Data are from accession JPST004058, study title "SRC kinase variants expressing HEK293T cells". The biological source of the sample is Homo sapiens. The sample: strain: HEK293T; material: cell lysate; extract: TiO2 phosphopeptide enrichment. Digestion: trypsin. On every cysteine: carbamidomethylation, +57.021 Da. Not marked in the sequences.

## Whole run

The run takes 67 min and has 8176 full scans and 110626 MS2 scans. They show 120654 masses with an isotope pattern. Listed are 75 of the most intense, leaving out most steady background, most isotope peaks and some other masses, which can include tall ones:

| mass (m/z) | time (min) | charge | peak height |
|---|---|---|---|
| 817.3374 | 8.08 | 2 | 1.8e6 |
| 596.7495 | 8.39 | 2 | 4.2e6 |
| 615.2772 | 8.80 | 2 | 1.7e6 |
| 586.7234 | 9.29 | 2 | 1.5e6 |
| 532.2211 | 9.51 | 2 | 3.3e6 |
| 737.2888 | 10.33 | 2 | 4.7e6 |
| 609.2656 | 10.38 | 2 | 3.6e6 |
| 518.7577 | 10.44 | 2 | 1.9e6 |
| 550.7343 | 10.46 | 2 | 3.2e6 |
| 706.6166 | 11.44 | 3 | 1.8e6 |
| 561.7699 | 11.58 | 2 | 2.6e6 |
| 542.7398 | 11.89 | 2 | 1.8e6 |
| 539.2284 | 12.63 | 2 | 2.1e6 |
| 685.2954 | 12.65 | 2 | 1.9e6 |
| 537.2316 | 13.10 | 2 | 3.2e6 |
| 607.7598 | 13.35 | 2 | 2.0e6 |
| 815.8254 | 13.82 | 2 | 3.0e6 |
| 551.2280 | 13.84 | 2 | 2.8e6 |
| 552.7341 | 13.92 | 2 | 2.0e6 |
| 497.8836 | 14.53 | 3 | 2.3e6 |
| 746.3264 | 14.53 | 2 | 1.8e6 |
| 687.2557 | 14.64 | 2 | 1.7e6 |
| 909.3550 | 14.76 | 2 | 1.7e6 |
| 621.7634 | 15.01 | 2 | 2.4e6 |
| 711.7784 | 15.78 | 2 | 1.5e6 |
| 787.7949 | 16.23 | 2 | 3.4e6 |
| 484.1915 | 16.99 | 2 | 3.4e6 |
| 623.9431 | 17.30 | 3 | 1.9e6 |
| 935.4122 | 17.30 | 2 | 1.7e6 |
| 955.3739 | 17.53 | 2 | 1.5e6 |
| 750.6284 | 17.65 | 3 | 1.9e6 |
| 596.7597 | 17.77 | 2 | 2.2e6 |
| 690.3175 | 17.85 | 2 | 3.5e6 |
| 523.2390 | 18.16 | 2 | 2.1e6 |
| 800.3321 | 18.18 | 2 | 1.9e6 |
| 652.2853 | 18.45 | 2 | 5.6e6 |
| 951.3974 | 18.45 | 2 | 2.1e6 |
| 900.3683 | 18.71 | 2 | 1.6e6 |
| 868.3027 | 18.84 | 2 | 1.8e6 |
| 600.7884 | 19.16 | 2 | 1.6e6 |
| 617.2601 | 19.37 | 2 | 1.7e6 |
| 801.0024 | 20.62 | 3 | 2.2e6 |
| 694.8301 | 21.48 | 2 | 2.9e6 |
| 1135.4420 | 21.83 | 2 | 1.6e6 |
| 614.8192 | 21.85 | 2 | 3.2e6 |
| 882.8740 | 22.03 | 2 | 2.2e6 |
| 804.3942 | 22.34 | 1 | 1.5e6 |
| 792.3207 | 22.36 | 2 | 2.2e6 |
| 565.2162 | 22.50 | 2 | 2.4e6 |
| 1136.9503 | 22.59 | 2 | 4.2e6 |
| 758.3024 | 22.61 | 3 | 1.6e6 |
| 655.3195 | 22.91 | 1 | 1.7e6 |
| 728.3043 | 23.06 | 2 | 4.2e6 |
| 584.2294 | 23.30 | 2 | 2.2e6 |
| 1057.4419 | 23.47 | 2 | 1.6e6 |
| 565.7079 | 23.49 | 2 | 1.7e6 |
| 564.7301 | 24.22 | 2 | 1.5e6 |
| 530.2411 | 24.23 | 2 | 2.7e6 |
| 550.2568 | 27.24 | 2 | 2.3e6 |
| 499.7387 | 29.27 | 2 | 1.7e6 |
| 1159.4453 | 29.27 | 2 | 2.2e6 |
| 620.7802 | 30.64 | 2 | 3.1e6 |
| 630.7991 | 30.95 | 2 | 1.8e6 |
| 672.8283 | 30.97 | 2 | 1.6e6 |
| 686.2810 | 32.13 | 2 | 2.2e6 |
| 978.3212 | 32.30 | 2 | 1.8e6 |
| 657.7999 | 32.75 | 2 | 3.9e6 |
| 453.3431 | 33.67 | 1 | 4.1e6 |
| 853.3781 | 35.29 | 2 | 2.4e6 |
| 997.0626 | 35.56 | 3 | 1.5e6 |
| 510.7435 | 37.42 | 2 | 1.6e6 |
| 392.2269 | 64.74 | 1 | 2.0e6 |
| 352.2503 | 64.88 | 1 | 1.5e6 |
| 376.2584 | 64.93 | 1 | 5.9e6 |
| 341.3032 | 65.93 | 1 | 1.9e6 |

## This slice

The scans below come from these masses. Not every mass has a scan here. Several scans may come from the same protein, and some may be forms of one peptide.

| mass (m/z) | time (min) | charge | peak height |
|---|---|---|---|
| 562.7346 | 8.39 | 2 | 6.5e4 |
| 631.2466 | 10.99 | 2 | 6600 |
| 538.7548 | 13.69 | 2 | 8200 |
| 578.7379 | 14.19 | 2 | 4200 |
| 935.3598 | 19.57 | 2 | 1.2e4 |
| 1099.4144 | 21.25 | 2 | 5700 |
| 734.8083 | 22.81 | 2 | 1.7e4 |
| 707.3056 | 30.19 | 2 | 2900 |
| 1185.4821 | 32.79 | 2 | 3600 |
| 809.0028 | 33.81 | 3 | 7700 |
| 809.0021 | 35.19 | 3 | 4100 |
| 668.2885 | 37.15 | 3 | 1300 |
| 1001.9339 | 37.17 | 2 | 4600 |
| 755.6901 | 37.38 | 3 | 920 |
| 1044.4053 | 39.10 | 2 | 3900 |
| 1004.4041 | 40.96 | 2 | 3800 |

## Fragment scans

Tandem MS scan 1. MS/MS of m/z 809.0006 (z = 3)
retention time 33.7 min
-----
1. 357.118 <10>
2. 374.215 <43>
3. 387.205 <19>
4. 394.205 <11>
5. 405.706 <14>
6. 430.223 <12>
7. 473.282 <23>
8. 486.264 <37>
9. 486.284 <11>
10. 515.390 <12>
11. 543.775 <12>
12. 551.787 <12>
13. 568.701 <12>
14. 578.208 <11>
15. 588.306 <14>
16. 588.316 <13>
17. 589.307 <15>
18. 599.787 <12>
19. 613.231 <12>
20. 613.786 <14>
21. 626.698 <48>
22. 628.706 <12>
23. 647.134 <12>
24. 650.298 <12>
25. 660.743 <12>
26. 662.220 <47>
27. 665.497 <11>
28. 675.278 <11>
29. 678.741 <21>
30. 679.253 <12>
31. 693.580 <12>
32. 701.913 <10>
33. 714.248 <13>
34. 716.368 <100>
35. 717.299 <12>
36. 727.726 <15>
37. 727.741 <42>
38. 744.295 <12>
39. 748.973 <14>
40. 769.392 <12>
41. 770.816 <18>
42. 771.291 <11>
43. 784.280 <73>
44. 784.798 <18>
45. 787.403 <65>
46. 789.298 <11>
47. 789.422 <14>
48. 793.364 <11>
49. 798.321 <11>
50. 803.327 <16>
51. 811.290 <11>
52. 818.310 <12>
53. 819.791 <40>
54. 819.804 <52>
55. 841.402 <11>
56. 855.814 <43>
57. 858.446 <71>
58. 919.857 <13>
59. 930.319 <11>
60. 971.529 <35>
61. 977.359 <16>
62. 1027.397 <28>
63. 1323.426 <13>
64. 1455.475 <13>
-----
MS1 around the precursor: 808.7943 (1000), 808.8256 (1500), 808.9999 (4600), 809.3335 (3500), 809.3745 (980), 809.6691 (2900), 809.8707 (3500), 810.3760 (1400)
Assigned peaks: y3 +AQR (374.215), y4 +V (473.282), y5 +D (588.306), y6 +Q (716.368), y7 +A (787.403), y7^2 (394.205), y8 +A (858.446), y9 +L (971.529), y9^2 (486.264), y10^2 +M (551.787), b10^2 (626.698), b11 +A (1323.426), b11^2 (662.220), b12^2 +M (727.741), b13^2 +L (784.280), b14^2 +A (819.804), y7-H2O (769.392), y8-NH3 (841.402), b11-H3PO4^2 (613.231), b12-H3PO4^2 (678.741), b14-H3PO4^2 (770.816), b14-NH3^2 (811.290), precursor-NH3^3 (803.327), AAML internal (387.205)
Best candidate: ADRDESS(+79.97)PY(+79.97)AAMLAAQDVAQR
Match probability: 0.45
Not ruled out: ADRDES(+79.97)S(+79.97)PYAAMLAAQDVAQR [0.30]; ADRDES(+79.97)SPY(+79.97)AAMLAAQDVAQR [0.15]
These differ only in where the modification sits.
Protein: Small ribosomal subunit protein uS11 (RPS14, P62263)

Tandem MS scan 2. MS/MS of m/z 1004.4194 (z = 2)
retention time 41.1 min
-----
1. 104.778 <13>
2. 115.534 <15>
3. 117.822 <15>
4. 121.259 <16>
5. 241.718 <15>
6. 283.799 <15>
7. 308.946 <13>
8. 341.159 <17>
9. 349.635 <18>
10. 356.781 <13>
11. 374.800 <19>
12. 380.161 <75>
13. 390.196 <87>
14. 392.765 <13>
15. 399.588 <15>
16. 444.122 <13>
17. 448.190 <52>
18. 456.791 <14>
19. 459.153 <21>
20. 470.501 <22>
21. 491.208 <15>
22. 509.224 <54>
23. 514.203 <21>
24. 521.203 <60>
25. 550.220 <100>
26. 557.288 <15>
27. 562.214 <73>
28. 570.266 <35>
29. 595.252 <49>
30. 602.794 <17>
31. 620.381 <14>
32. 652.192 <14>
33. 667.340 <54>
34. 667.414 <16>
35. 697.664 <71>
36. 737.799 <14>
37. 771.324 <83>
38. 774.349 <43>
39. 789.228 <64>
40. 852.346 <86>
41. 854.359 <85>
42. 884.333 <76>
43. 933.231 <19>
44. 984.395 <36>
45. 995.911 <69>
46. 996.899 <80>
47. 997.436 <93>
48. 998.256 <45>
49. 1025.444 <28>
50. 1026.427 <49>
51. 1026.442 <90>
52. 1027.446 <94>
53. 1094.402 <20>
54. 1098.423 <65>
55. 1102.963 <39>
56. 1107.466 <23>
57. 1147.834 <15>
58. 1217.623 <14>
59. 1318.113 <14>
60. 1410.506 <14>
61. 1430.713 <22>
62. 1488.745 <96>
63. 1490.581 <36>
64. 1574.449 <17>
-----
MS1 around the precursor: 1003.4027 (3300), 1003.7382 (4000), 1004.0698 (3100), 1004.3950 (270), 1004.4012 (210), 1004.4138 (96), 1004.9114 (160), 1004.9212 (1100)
Assigned peaks: y3 +QDK (390.196), y8 (1025.444), y13^2 (854.359), b4 (448.190), b5 +F (595.252), b7 +CE (884.333), b9 +VD (1098.423), y9-NH3 (1107.466), precursor-NH3^2 (995.911)
Best candidate: GNEFFCEVDEDYIQDK
Match probability: 0.90
Not ruled out: -
Protein: Casein kinase II subunit beta (CSNK2B, P67870)

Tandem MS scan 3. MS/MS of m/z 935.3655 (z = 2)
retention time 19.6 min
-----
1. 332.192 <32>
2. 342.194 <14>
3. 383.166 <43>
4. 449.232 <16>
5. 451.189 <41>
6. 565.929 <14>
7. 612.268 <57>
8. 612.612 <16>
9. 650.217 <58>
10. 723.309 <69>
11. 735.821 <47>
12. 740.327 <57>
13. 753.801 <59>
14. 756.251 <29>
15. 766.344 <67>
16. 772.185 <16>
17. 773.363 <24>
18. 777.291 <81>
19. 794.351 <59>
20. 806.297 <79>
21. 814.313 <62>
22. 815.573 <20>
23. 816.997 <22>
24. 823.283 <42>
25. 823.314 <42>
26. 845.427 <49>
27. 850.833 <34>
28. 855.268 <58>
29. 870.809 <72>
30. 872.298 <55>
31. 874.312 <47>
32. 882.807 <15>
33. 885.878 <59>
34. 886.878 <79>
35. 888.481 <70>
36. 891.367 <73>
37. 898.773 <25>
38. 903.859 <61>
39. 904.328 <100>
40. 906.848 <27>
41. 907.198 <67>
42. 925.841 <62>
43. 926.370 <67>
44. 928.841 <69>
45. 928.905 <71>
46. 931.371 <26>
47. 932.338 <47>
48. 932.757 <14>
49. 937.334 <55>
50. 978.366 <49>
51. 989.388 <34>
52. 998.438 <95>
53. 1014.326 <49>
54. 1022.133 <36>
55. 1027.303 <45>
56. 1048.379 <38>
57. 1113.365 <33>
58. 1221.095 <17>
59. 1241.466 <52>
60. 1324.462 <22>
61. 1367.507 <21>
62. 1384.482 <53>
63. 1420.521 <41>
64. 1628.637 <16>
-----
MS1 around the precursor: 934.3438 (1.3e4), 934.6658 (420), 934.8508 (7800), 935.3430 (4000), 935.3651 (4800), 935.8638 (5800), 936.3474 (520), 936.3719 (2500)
Assigned peaks: y3 +M(+15.99)ER (451.189), y6 +NSA (723.309), y7 +A (794.351), y9 +GF (998.438), y10 +Y(+79.97) (1241.466), y14^2 (814.313), y16^2 +NA (906.848), b8 (872.298), y13-NH3^2 (777.291), b8-NH3 (855.268), precursor-H2O^2 (926.370)
Best candidate: GNAGQSNY(+79.97)GFANSAM(+15.99)ER
Match probability: 0.90
Not ruled out: -
Protein: Fatty acid synthase (FASN, P49327)

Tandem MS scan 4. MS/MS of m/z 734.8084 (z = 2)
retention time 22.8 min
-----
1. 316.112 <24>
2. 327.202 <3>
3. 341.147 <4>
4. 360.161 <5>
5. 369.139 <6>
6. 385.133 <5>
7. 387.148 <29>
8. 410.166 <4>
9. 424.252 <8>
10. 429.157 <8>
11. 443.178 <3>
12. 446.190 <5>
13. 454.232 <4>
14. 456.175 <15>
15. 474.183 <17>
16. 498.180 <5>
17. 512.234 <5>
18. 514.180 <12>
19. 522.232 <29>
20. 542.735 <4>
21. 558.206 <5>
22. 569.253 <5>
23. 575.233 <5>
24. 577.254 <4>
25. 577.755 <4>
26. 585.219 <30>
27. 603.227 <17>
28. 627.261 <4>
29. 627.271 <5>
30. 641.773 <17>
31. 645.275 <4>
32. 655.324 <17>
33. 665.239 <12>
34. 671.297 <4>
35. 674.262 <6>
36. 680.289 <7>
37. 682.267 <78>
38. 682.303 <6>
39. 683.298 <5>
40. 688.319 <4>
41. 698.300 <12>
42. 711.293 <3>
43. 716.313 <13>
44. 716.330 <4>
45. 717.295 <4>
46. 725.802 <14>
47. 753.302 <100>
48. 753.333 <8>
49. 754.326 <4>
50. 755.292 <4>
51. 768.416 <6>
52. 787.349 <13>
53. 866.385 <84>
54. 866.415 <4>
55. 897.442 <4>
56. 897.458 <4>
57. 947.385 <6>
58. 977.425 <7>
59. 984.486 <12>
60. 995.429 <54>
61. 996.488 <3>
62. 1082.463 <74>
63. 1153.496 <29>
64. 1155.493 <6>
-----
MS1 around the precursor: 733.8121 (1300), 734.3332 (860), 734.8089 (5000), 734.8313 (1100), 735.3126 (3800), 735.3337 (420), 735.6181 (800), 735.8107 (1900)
Assigned peaks: y4 (522.232), y5 +C (682.267), y6 +A (753.302), y7 +L (866.385), y8 +E (995.429), y9 +S (1082.463), y10 +A (1153.496), y10^2 (577.254), y11^2 +E (641.773), b3 +ADE (316.112), b4 +A (387.148), b5 +S (474.183), b6 +E (603.227), b7 +L (716.313), b8 +A (787.349), b9 +C (947.385), y3-H3PO4 (327.202), y4-H3PO4 (424.252), y5-NH3 (665.239), y6-H3PO4 (655.324), y7-H3PO4 (768.416), y8-H3PO4 (897.458), y8-H2O (977.425), y9-H3PO4 (984.486), b4-H2O (369.139), b5-H2O (456.175), b6-H2O (585.219), b7-H2O (698.300), a5 (446.190), a6 (575.233), a7 (688.319), precursor-H2O^2 (725.802), y10^2+i (577.755)
Best candidate: ADEASELACPT(+79.97)PK
Match probability: 0.99
Not ruled out: -
Protein: Fatty acid synthase (FASN, P49327)

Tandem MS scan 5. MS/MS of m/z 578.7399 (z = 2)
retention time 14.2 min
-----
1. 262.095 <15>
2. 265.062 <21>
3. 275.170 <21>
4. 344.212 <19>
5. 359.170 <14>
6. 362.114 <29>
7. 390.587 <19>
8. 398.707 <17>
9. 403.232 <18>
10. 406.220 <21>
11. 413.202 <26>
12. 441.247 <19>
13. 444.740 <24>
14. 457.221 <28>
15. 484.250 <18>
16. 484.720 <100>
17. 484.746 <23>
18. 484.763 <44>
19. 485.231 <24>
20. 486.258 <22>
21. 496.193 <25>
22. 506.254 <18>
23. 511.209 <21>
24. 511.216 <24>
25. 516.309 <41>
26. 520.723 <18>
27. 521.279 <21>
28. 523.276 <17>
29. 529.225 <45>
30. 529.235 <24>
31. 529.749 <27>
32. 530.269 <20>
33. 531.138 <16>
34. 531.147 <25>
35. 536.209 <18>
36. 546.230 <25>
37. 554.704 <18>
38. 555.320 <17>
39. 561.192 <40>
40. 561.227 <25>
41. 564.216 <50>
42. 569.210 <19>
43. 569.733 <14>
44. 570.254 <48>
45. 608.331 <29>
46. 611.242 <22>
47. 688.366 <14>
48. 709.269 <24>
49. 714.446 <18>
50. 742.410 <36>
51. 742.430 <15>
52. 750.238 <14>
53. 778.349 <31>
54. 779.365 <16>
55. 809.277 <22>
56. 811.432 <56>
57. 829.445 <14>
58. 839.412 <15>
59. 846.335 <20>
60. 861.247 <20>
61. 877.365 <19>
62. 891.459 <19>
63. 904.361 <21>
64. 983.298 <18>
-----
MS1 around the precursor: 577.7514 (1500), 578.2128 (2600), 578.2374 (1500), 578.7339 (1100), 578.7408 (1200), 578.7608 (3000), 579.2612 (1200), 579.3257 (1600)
Assigned peaks: y2 +QK (275.170), y3 +Q (403.232), y4 +L (516.309), y6 +PE (742.410), y7-H3PO4 (811.432), y7-H3PO4^2 (406.220), precursor-H3PO4^2 (529.749), precursor-H2O^2 (569.733)
Best candidate: SCS(+79.97)PELQQK
Match probability: 0.65
Not ruled out: S(+79.97)CSPELQQK [0.25]
These differ only in where the modification sits.
Protein: Carbonyl reductase [NADPH] 1 (CBR1, P16152)

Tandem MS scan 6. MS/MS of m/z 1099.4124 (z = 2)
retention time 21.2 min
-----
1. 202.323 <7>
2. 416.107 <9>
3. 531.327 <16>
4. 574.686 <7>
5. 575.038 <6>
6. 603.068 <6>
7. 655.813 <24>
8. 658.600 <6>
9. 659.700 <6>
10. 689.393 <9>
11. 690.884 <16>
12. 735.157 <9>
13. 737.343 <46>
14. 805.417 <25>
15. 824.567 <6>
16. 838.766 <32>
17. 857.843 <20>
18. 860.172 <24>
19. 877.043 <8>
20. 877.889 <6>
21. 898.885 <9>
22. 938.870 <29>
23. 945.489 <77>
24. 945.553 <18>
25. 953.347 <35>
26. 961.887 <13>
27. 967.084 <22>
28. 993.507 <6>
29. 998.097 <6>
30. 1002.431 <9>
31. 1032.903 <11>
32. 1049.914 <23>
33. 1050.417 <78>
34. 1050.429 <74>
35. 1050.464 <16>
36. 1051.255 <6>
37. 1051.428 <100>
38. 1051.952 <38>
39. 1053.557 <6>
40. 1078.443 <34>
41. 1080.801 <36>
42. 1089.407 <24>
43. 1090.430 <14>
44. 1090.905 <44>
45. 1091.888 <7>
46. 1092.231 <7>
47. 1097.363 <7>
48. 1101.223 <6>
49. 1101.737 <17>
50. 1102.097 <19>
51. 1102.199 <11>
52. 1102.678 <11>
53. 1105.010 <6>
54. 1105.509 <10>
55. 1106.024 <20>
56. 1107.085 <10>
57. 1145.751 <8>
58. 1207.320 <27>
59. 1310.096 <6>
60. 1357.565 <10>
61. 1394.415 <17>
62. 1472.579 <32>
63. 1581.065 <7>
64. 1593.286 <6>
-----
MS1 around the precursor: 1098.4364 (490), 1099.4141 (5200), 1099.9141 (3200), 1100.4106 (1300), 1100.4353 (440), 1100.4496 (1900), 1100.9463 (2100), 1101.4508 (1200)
Assigned peaks: y4 (531.327), y6 +SA (689.393), y12 (1357.565), y13 +D (1472.579), b12 (1394.415), y18-H2O^2 (1032.903), precursor-H3PO4^2 (1050.429), precursor-NH3^2 (1090.905)
Best candidate: DS(+79.97)NELSDS(+79.97)AGEEDSADLKR
Match probability: 0.40
Not ruled out: DSNELS(+79.97)DS(+79.97)AGEEDSADLKR [0.35]; DSNELS(+79.97)DSAGEEDS(+79.97)ADLKR [0.05]
These differ only in where the modification sits.
Protein: ATPase MORC2 (MORC2, Q9Y6X9), if the peptide is right

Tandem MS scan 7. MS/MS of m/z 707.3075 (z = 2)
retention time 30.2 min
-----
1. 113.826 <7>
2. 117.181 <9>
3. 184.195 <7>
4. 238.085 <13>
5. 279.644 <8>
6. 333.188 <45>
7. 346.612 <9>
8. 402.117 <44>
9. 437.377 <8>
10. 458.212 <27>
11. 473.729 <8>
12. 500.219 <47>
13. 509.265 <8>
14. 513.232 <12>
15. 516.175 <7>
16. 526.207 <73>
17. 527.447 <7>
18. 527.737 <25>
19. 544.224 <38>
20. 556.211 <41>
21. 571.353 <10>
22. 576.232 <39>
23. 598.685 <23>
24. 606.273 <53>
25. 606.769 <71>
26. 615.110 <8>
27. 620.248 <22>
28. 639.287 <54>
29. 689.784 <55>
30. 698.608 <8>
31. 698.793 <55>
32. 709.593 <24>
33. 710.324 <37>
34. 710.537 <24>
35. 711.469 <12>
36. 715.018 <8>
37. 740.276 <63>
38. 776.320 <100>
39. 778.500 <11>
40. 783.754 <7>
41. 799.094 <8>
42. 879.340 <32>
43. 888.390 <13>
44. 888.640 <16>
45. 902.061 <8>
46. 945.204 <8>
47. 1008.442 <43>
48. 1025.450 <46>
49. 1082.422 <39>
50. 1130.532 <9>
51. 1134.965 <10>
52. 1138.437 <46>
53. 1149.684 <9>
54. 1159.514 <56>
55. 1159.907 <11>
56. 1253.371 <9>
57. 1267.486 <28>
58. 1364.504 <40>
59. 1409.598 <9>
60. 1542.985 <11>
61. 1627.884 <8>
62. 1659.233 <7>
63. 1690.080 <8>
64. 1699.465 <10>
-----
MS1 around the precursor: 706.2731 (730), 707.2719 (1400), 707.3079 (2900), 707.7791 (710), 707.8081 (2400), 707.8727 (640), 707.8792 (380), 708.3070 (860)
Assigned peaks: y2 +WK (333.188), y3 +Y(+79.97) (576.232), y6 +LAQ (888.390), y7 +H (1025.450), y7^2 (513.232), y9^2 +GE (606.273), b5 (526.207), b6 +L (639.287), b7 +A (710.324), b10 +QY(+79.97)W (1267.486), y7-NH3 (1008.442), precursor-NH3^2 (698.793), LAQY(+79.97) internal (556.211), y9^2+i (606.769)
Best candidate: AMGEHLAQY(+79.97)WK
Match probability: 0.99
Not ruled out: -
Protein: ATPase MORC2 (MORC2, Q9Y6X9)

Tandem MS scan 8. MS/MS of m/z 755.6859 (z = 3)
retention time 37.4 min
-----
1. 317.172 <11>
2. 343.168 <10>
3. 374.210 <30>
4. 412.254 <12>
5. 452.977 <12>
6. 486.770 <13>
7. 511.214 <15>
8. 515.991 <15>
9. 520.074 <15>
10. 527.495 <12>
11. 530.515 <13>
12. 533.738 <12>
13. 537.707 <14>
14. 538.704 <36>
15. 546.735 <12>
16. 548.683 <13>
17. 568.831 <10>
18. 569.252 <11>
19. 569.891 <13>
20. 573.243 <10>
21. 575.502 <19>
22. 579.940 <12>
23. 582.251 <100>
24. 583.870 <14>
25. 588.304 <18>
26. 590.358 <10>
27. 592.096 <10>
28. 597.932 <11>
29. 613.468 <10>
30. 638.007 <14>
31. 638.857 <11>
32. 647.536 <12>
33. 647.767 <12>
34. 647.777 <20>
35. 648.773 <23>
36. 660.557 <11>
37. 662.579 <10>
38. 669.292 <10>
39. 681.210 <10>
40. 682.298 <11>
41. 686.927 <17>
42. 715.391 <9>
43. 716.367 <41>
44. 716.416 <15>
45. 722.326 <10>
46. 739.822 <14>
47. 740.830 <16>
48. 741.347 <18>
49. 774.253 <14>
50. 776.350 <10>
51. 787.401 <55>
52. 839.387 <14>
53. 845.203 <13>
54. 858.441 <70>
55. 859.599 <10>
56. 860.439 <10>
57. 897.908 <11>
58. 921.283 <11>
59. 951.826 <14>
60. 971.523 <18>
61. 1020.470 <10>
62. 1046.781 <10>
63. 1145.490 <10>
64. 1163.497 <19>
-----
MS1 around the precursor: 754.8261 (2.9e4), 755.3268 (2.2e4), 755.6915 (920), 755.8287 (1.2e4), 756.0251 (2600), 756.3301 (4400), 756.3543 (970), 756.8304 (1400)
Assigned peaks: y3 +AQR (374.210), y5 +DV (588.304), y6 +Q (716.367), y7 +A (787.401), y8 +A (858.441), y9 +L (971.523), b3 +ADR (343.168), b9^2 (511.214), b10^2 +A (546.735), b11 +A (1163.497), b11^2 (582.251), b12^2 +M (647.767), b14^2 +LA (739.822), b16^2 +AQ (839.387), b11-H2O (1145.490), b11-H2O^2 (573.243)
Best candidate: ADRDESSPYAAMLAAQDVAQR
Match probability: 0.90
Not ruled out: -
Protein: Small ribosomal subunit protein uS11 (RPS14, P62263)

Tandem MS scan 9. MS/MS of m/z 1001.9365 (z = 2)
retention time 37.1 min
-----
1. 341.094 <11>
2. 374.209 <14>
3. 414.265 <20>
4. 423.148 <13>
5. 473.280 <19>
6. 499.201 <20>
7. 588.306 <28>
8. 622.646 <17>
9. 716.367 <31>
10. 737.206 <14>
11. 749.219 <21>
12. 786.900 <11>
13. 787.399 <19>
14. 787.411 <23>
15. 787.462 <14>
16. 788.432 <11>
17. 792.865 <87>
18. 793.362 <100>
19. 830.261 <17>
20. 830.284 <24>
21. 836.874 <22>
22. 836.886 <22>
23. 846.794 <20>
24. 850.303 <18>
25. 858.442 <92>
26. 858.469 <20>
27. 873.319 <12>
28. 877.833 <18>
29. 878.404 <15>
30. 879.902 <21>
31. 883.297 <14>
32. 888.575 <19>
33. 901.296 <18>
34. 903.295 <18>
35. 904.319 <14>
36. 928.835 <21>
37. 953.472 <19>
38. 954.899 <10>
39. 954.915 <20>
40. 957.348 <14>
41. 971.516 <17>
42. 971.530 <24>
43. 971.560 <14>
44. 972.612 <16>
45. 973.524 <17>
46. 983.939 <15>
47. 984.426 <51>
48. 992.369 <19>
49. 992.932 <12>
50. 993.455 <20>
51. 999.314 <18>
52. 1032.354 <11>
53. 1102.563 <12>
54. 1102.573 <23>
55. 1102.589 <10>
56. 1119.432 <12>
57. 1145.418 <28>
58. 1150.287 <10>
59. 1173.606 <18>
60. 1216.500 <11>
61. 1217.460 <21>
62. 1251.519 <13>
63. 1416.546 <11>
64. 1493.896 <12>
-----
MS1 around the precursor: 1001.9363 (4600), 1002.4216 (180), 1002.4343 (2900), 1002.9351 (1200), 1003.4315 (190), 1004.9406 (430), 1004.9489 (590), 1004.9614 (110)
Against scan 8, the neutral mass is about 262.18 Da lighter. Recurring here: scan 8's y3, y5, y6, y7, y8 and y9.
Assigned peaks: y3 +AQR (374.209), y4 +V (473.280), y5 +D (588.306), y6 +Q (716.367), y7 +A (787.411), y8 +A (858.442), y9 +L (971.530), y10 +M (1102.563), y11 +A (1173.606), y14^2 +PY(+79.97)A (792.865), y16^2 +SS (879.902), b7 (830.261), b8 +A (901.296), b9 +M (1032.354), b10 +L (1145.418), b8-H2O (883.297), precursor-H2O^2 (992.932), y14^2+i (793.362)
Best candidate: DESSPY(+79.97)AAMLAAQDVAQR
Match probability: 0.99
Not ruled out: -
Protein: Small ribosomal subunit protein uS11 (RPS14, P62263)

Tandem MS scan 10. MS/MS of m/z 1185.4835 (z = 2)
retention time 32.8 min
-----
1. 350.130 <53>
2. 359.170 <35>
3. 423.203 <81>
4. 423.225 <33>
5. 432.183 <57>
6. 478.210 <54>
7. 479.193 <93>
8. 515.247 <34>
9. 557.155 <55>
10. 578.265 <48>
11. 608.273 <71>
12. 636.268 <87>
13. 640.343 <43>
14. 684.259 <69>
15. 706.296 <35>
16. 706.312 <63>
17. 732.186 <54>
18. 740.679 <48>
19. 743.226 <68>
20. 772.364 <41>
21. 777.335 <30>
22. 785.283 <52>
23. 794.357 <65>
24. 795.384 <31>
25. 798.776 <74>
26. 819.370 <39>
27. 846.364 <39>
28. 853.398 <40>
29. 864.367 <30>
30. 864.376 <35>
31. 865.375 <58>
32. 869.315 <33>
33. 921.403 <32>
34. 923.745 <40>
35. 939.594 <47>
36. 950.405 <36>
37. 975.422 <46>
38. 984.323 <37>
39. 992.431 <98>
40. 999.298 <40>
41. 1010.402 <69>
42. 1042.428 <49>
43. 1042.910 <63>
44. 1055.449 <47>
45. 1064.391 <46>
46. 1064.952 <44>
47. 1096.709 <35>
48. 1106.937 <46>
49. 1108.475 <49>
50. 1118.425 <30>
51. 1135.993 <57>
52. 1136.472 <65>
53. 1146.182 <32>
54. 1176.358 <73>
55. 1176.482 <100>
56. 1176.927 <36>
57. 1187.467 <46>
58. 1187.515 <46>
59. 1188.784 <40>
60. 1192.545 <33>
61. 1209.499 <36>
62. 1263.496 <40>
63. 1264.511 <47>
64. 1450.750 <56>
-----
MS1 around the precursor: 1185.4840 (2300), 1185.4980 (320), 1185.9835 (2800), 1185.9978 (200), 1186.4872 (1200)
Assigned peaks: y4 (479.193), y5 +V (578.265), y6 +Q (706.312), y10 (1263.496), y18^2 (1042.428), b7 (636.268), b9 +DL (864.376), b10 +G (921.403), b11 +A (992.431), b5-H2O (432.183), b9-H2O (846.364), a7 (608.273), precursor-H3PO4^2 (1136.472), precursor-H2O^2 (1176.482), y10+i (1264.511)
Best candidate: TGGAYGEDLGADY(+79.97)NLSQVCDGK
Match probability: 0.85
Not ruled out: TGGAYGEDLGADYNLS(+79.97)QVCDGK [0.05]
These differ only in where the modification sits.
Protein: Fatty acid synthase (FASN, P49327)

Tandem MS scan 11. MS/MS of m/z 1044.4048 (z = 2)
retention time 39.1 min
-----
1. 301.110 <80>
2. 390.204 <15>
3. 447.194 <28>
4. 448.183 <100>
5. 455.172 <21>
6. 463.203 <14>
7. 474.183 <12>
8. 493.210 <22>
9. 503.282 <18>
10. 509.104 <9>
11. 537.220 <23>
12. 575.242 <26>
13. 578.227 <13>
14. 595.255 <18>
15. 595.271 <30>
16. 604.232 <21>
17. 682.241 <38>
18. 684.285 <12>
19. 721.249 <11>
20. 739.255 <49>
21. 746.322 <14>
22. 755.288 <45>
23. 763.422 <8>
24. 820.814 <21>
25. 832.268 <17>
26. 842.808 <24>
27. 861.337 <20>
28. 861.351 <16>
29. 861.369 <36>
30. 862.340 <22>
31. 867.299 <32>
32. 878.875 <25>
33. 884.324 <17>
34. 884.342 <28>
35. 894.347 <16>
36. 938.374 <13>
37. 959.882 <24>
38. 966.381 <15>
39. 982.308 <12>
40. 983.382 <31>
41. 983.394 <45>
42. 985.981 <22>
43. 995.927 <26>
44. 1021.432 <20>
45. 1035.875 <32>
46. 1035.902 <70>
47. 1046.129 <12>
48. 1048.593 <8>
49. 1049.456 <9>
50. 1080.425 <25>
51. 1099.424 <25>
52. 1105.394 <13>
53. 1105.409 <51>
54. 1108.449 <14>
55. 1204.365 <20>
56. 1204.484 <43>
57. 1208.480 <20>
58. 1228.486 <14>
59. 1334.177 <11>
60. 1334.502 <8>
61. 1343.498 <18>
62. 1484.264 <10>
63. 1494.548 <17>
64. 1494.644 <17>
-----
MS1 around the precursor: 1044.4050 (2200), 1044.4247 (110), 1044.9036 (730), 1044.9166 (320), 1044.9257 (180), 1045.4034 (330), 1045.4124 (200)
Relative to scan 2, the neutral mass is about 79.97 Da heavier. Recurring here: scan 2's b4, b5, b7 and y3. Moved by the same mass, divided by the ion's charge: scan 2's y8 to 1105.409, y13^2 to 894.347.
Assigned peaks: y3 +QDK (390.204), y4 +I (503.282), y5 +Y(+79.97) (746.322), y6 +D (861.337), y8 +DE (1105.409), y9 +V (1204.484), y12^2 +FCE (820.814), y13^2 +F (894.347), b3 +GNE (301.110), b4 +F (448.183), b5 +F (595.255), b6 +C (755.288), b7 +E (884.324), b8 +V (983.394), b5-NH3 (578.227), b7-NH3 (867.299), b8-NH3 (966.381), b9-H2O (1080.425), precursor-NH3^2 (1035.875), FFC internal (455.172)
Best candidate: GNEFFCEVDEDY(+79.97)IQDK
Match probability: 0.99
Not ruled out: -
Protein: Casein kinase II subunit beta (CSNK2B, P67870)

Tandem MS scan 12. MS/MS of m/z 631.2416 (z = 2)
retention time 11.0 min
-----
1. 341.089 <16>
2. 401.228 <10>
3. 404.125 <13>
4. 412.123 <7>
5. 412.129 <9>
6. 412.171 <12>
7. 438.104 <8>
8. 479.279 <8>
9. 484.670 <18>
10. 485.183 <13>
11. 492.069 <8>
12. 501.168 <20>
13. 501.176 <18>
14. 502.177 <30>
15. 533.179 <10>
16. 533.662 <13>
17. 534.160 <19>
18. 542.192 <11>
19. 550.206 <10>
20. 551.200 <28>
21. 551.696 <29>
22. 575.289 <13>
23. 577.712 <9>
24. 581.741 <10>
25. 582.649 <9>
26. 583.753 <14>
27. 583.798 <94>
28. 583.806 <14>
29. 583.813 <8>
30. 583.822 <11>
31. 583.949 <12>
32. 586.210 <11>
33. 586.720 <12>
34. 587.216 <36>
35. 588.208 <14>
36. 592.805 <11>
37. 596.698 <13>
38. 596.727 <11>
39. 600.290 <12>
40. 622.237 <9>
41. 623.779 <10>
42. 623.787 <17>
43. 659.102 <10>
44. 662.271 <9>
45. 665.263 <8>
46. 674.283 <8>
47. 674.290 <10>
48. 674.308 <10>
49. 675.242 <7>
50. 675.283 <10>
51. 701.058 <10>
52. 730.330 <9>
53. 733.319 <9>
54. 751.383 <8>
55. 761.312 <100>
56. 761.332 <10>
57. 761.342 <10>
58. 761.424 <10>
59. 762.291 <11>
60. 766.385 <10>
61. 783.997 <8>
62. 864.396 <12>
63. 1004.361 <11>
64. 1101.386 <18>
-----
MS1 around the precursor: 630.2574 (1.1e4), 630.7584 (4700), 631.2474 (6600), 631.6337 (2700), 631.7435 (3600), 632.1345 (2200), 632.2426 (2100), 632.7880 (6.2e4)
Assigned peaks: y3 +Y(+79.97)AA (404.125), y4 +P (501.176), y5 +S (588.208), y6 +S (675.242), b6 (674.283), b7 +S (761.312), b9 +PY(+79.97) (1101.386), b9^2 (551.200), b10^2 +A (586.720), y10-NH3^2 (587.216), b9-H2O^2 (542.192), b10-H2O^2 (577.712), a7 (733.319), precursor-H2O^2 (622.237), PY(+79.97)A internal (412.129)
Best candidate: ADRDESSPY(+79.97)AA
Match probability: 0.99
Not ruled out: -
Protein: Small ribosomal subunit protein uS11 (RPS14, P62263)

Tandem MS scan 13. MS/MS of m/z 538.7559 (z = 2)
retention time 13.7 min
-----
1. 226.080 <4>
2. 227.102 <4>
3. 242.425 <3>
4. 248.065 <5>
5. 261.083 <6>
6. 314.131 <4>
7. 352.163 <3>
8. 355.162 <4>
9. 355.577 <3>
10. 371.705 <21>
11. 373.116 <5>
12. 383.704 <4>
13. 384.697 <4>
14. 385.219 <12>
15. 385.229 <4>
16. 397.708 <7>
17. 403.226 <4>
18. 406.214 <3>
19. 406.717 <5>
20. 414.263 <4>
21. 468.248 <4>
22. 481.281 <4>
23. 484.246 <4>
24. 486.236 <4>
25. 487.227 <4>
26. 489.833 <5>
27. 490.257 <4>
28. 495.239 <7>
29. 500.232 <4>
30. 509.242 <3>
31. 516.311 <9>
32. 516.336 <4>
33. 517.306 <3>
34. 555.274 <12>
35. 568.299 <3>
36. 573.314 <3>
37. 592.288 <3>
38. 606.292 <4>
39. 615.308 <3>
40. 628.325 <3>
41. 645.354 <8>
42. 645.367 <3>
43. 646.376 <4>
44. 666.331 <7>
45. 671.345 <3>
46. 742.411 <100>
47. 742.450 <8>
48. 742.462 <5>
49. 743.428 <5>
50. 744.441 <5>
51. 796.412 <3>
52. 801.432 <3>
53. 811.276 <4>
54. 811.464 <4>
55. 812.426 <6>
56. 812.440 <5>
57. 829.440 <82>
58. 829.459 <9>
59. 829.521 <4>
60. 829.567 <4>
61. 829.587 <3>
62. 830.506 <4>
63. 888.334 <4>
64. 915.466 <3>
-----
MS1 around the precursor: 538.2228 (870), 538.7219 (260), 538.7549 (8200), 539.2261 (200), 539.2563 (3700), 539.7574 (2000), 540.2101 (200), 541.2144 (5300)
Assigned peaks: y3 +QQK (403.226), y4 +L (516.311), y5 +E (645.354), y6 +P (742.411), y6^2 (371.705), y7 +S (829.440), y8^2 +C (495.239), b2 +SC (248.065), y3-H2O (385.219), y5-NH3 (628.325), y7-NH3 (812.426), y7-H2O^2 (406.214), y7-NH3^2 (406.717), y8-H2O^2 (486.236), PE internal (227.102), SPE internal (314.131)
Best candidate: SCSPELQQK
Match probability: 0.99
Not ruled out: -
Protein: Carbonyl reductase [NADPH] 1 (CBR1, P16152)

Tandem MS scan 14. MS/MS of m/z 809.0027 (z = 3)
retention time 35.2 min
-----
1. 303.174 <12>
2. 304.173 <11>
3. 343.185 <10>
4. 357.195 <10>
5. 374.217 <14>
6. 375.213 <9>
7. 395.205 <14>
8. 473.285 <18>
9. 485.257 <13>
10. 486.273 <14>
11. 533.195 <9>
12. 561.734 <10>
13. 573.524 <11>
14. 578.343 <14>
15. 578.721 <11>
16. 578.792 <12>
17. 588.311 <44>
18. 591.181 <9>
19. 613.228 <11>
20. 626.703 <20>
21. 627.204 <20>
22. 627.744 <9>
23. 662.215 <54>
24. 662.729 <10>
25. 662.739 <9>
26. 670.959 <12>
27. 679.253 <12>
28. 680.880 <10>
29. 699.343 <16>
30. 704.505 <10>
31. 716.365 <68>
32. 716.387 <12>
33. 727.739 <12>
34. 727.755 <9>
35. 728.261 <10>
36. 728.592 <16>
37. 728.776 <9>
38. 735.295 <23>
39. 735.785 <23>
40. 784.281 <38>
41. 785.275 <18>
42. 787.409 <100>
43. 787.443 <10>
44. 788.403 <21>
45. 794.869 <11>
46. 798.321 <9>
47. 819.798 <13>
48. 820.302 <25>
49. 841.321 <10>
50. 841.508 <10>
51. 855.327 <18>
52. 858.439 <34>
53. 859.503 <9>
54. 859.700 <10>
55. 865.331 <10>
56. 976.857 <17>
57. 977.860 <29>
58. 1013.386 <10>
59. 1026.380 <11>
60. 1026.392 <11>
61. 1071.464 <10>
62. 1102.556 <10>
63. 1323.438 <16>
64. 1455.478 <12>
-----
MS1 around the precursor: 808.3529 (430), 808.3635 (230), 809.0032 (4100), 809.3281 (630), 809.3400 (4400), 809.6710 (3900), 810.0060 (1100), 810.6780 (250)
Relative to scan 8, the neutral mass is about 159.95 Da heavier. The peaks in common include scan 8's y3, y5, y6, y7 and y8. Moved by the same mass, divided by the ion's charge: scan 8's b9^2 to 591.181, b10^2 to 626.703, b11 to 1323.438, b11^2 to 662.215, b12^2 to 727.739.
Assigned peaks: y2 +QR (303.174), y3 +A (374.217), y4 +V (473.285), y5 +D (588.311), y6 +Q (716.365), y7 +A (787.409), y8 +A (858.439), y9^2 +L (486.273), y10 +M (1102.556), b9^2 (591.181), b10^2 +A (626.703), b11 +A (1323.438), b11^2 (662.215), b12^2 +M (727.739), b13^2 +L (784.281), b14^2 +A (819.798), b15^2 +A (855.327), b17^2 +QD (976.857), b18^2 +V (1026.392), y3-NH3 (357.195), y6-NH3 (699.343), y11-NH3^2 (578.792), b11-H3PO4^2 (613.228), b13-H3PO4^2 (735.295), b10^2+i (627.204), b14^2+i (820.302)
Best candidate: ADRDESS(+79.97)PY(+79.97)AAMLAAQDVAQR
Match probability: 0.55
Not ruled out: ADRDES(+79.97)S(+79.97)PYAAMLAAQDVAQR [0.25]; ADRDES(+79.97)SPY(+79.97)AAMLAAQDVAQR [0.15]
These differ only in where the modification sits.
Protein: Small ribosomal subunit protein uS11 (RPS14, P62263)

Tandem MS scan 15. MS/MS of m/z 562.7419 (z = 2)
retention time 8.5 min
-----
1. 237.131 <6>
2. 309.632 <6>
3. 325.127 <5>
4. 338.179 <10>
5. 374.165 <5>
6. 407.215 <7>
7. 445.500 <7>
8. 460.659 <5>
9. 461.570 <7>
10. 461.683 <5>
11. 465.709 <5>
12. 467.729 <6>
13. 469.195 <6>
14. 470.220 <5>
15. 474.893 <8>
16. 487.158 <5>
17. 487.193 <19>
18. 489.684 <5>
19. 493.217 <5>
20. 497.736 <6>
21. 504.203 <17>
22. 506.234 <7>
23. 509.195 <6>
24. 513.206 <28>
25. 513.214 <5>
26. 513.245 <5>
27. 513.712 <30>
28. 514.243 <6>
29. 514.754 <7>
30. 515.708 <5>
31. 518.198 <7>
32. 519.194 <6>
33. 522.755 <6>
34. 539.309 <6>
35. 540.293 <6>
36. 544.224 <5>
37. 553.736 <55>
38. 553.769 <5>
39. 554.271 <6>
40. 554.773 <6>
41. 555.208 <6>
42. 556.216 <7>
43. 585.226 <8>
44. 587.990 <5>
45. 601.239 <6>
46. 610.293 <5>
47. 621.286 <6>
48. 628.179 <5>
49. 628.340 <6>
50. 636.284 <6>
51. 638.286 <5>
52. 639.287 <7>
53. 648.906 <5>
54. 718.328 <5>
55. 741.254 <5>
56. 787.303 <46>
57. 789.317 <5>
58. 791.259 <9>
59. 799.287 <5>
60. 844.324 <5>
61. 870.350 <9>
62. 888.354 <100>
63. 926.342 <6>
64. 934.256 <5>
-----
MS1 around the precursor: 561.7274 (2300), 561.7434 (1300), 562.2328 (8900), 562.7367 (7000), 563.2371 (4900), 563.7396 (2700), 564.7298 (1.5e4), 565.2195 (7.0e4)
Assigned peaks: y3 +PY(+79.97)K (487.193), y4 +N (601.239), y6 +GE (787.303), y7 +T (888.354), y8^2 +H (513.206), b2 +VH (237.131), b3 +T (338.179), b6 +GEN (638.286), b8^2 +PY(+79.97) (489.684), y7-H2O (870.350), y8-H2O^2 (504.203), b5-H2O (506.234), b7-NH3 (718.328), a6 (610.293), precursor-H2O^2 (553.736), y8^2+i (513.712)
Best candidate: VHTGENPY(+79.97)K
Match probability: 0.99
Not ruled out: -
Protein: Zinc finger protein 233 (ZNF233, A6NK53) (or a close relative)

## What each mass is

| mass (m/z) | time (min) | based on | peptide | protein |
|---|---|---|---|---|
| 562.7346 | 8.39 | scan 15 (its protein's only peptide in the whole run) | VHTGENPY(+79.97)K | ZNF233 (or a close relative) (rests on one peptide) |
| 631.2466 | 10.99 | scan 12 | ADRDESSPY(+79.97)AA | RPS14 |
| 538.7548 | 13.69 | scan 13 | SCSPELQQK | CBR1 |
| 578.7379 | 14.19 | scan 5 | SCS(+79.97)PELQQK (site uncertain) | CBR1 |
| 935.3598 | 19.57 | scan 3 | GNAGQSNY(+79.97)GFANSAM(+15.99)ER | FASN |
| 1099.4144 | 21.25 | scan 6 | DS(+79.97)NELSDS(+79.97)AGEEDSADLKR (only a guess) | MORC2, if the peptide is right |
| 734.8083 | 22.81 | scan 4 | ADEASELACPT(+79.97)PK | FASN |
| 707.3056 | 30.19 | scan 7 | AMGEHLAQY(+79.97)WK | MORC2 |
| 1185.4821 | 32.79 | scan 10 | TGGAYGEDLGADY(+79.97)NLSQVCDGK (site uncertain) | FASN |
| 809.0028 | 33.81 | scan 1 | ADRDESS(+79.97)PY(+79.97)AAMLAAQDVAQR (site uncertain) | RPS14 |
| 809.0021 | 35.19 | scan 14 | ADRDESS(+79.97)PY(+79.97)AAMLAAQDVAQR (site uncertain) | RPS14 |
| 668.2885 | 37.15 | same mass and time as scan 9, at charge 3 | DESSPY(+79.97)AAMLAAQDVAQR | RPS14 |
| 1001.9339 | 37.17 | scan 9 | DESSPY(+79.97)AAMLAAQDVAQR | RPS14 |
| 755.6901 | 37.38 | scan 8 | ADRDESSPYAAMLAAQDVAQR | RPS14 |
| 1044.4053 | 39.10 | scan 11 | GNEFFCEVDEDY(+79.97)IQDK | CSNK2B |
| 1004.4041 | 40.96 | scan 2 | GNEFFCEVDEDYIQDK | CSNK2B |

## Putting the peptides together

- Scans 1, 8, 9, 12 and 14: 3 peptides of Small ribosomal subunit protein uS11 (RPS14, P62263). These scans cover residues 64-84 of its 151 residues.
- Scans 3, 4 and 10: 3 peptides of Fatty acid synthase (FASN, P49327). These scans cover residues 2027-2043, 2194-2206 and 2450-2471 of its 2511 residues.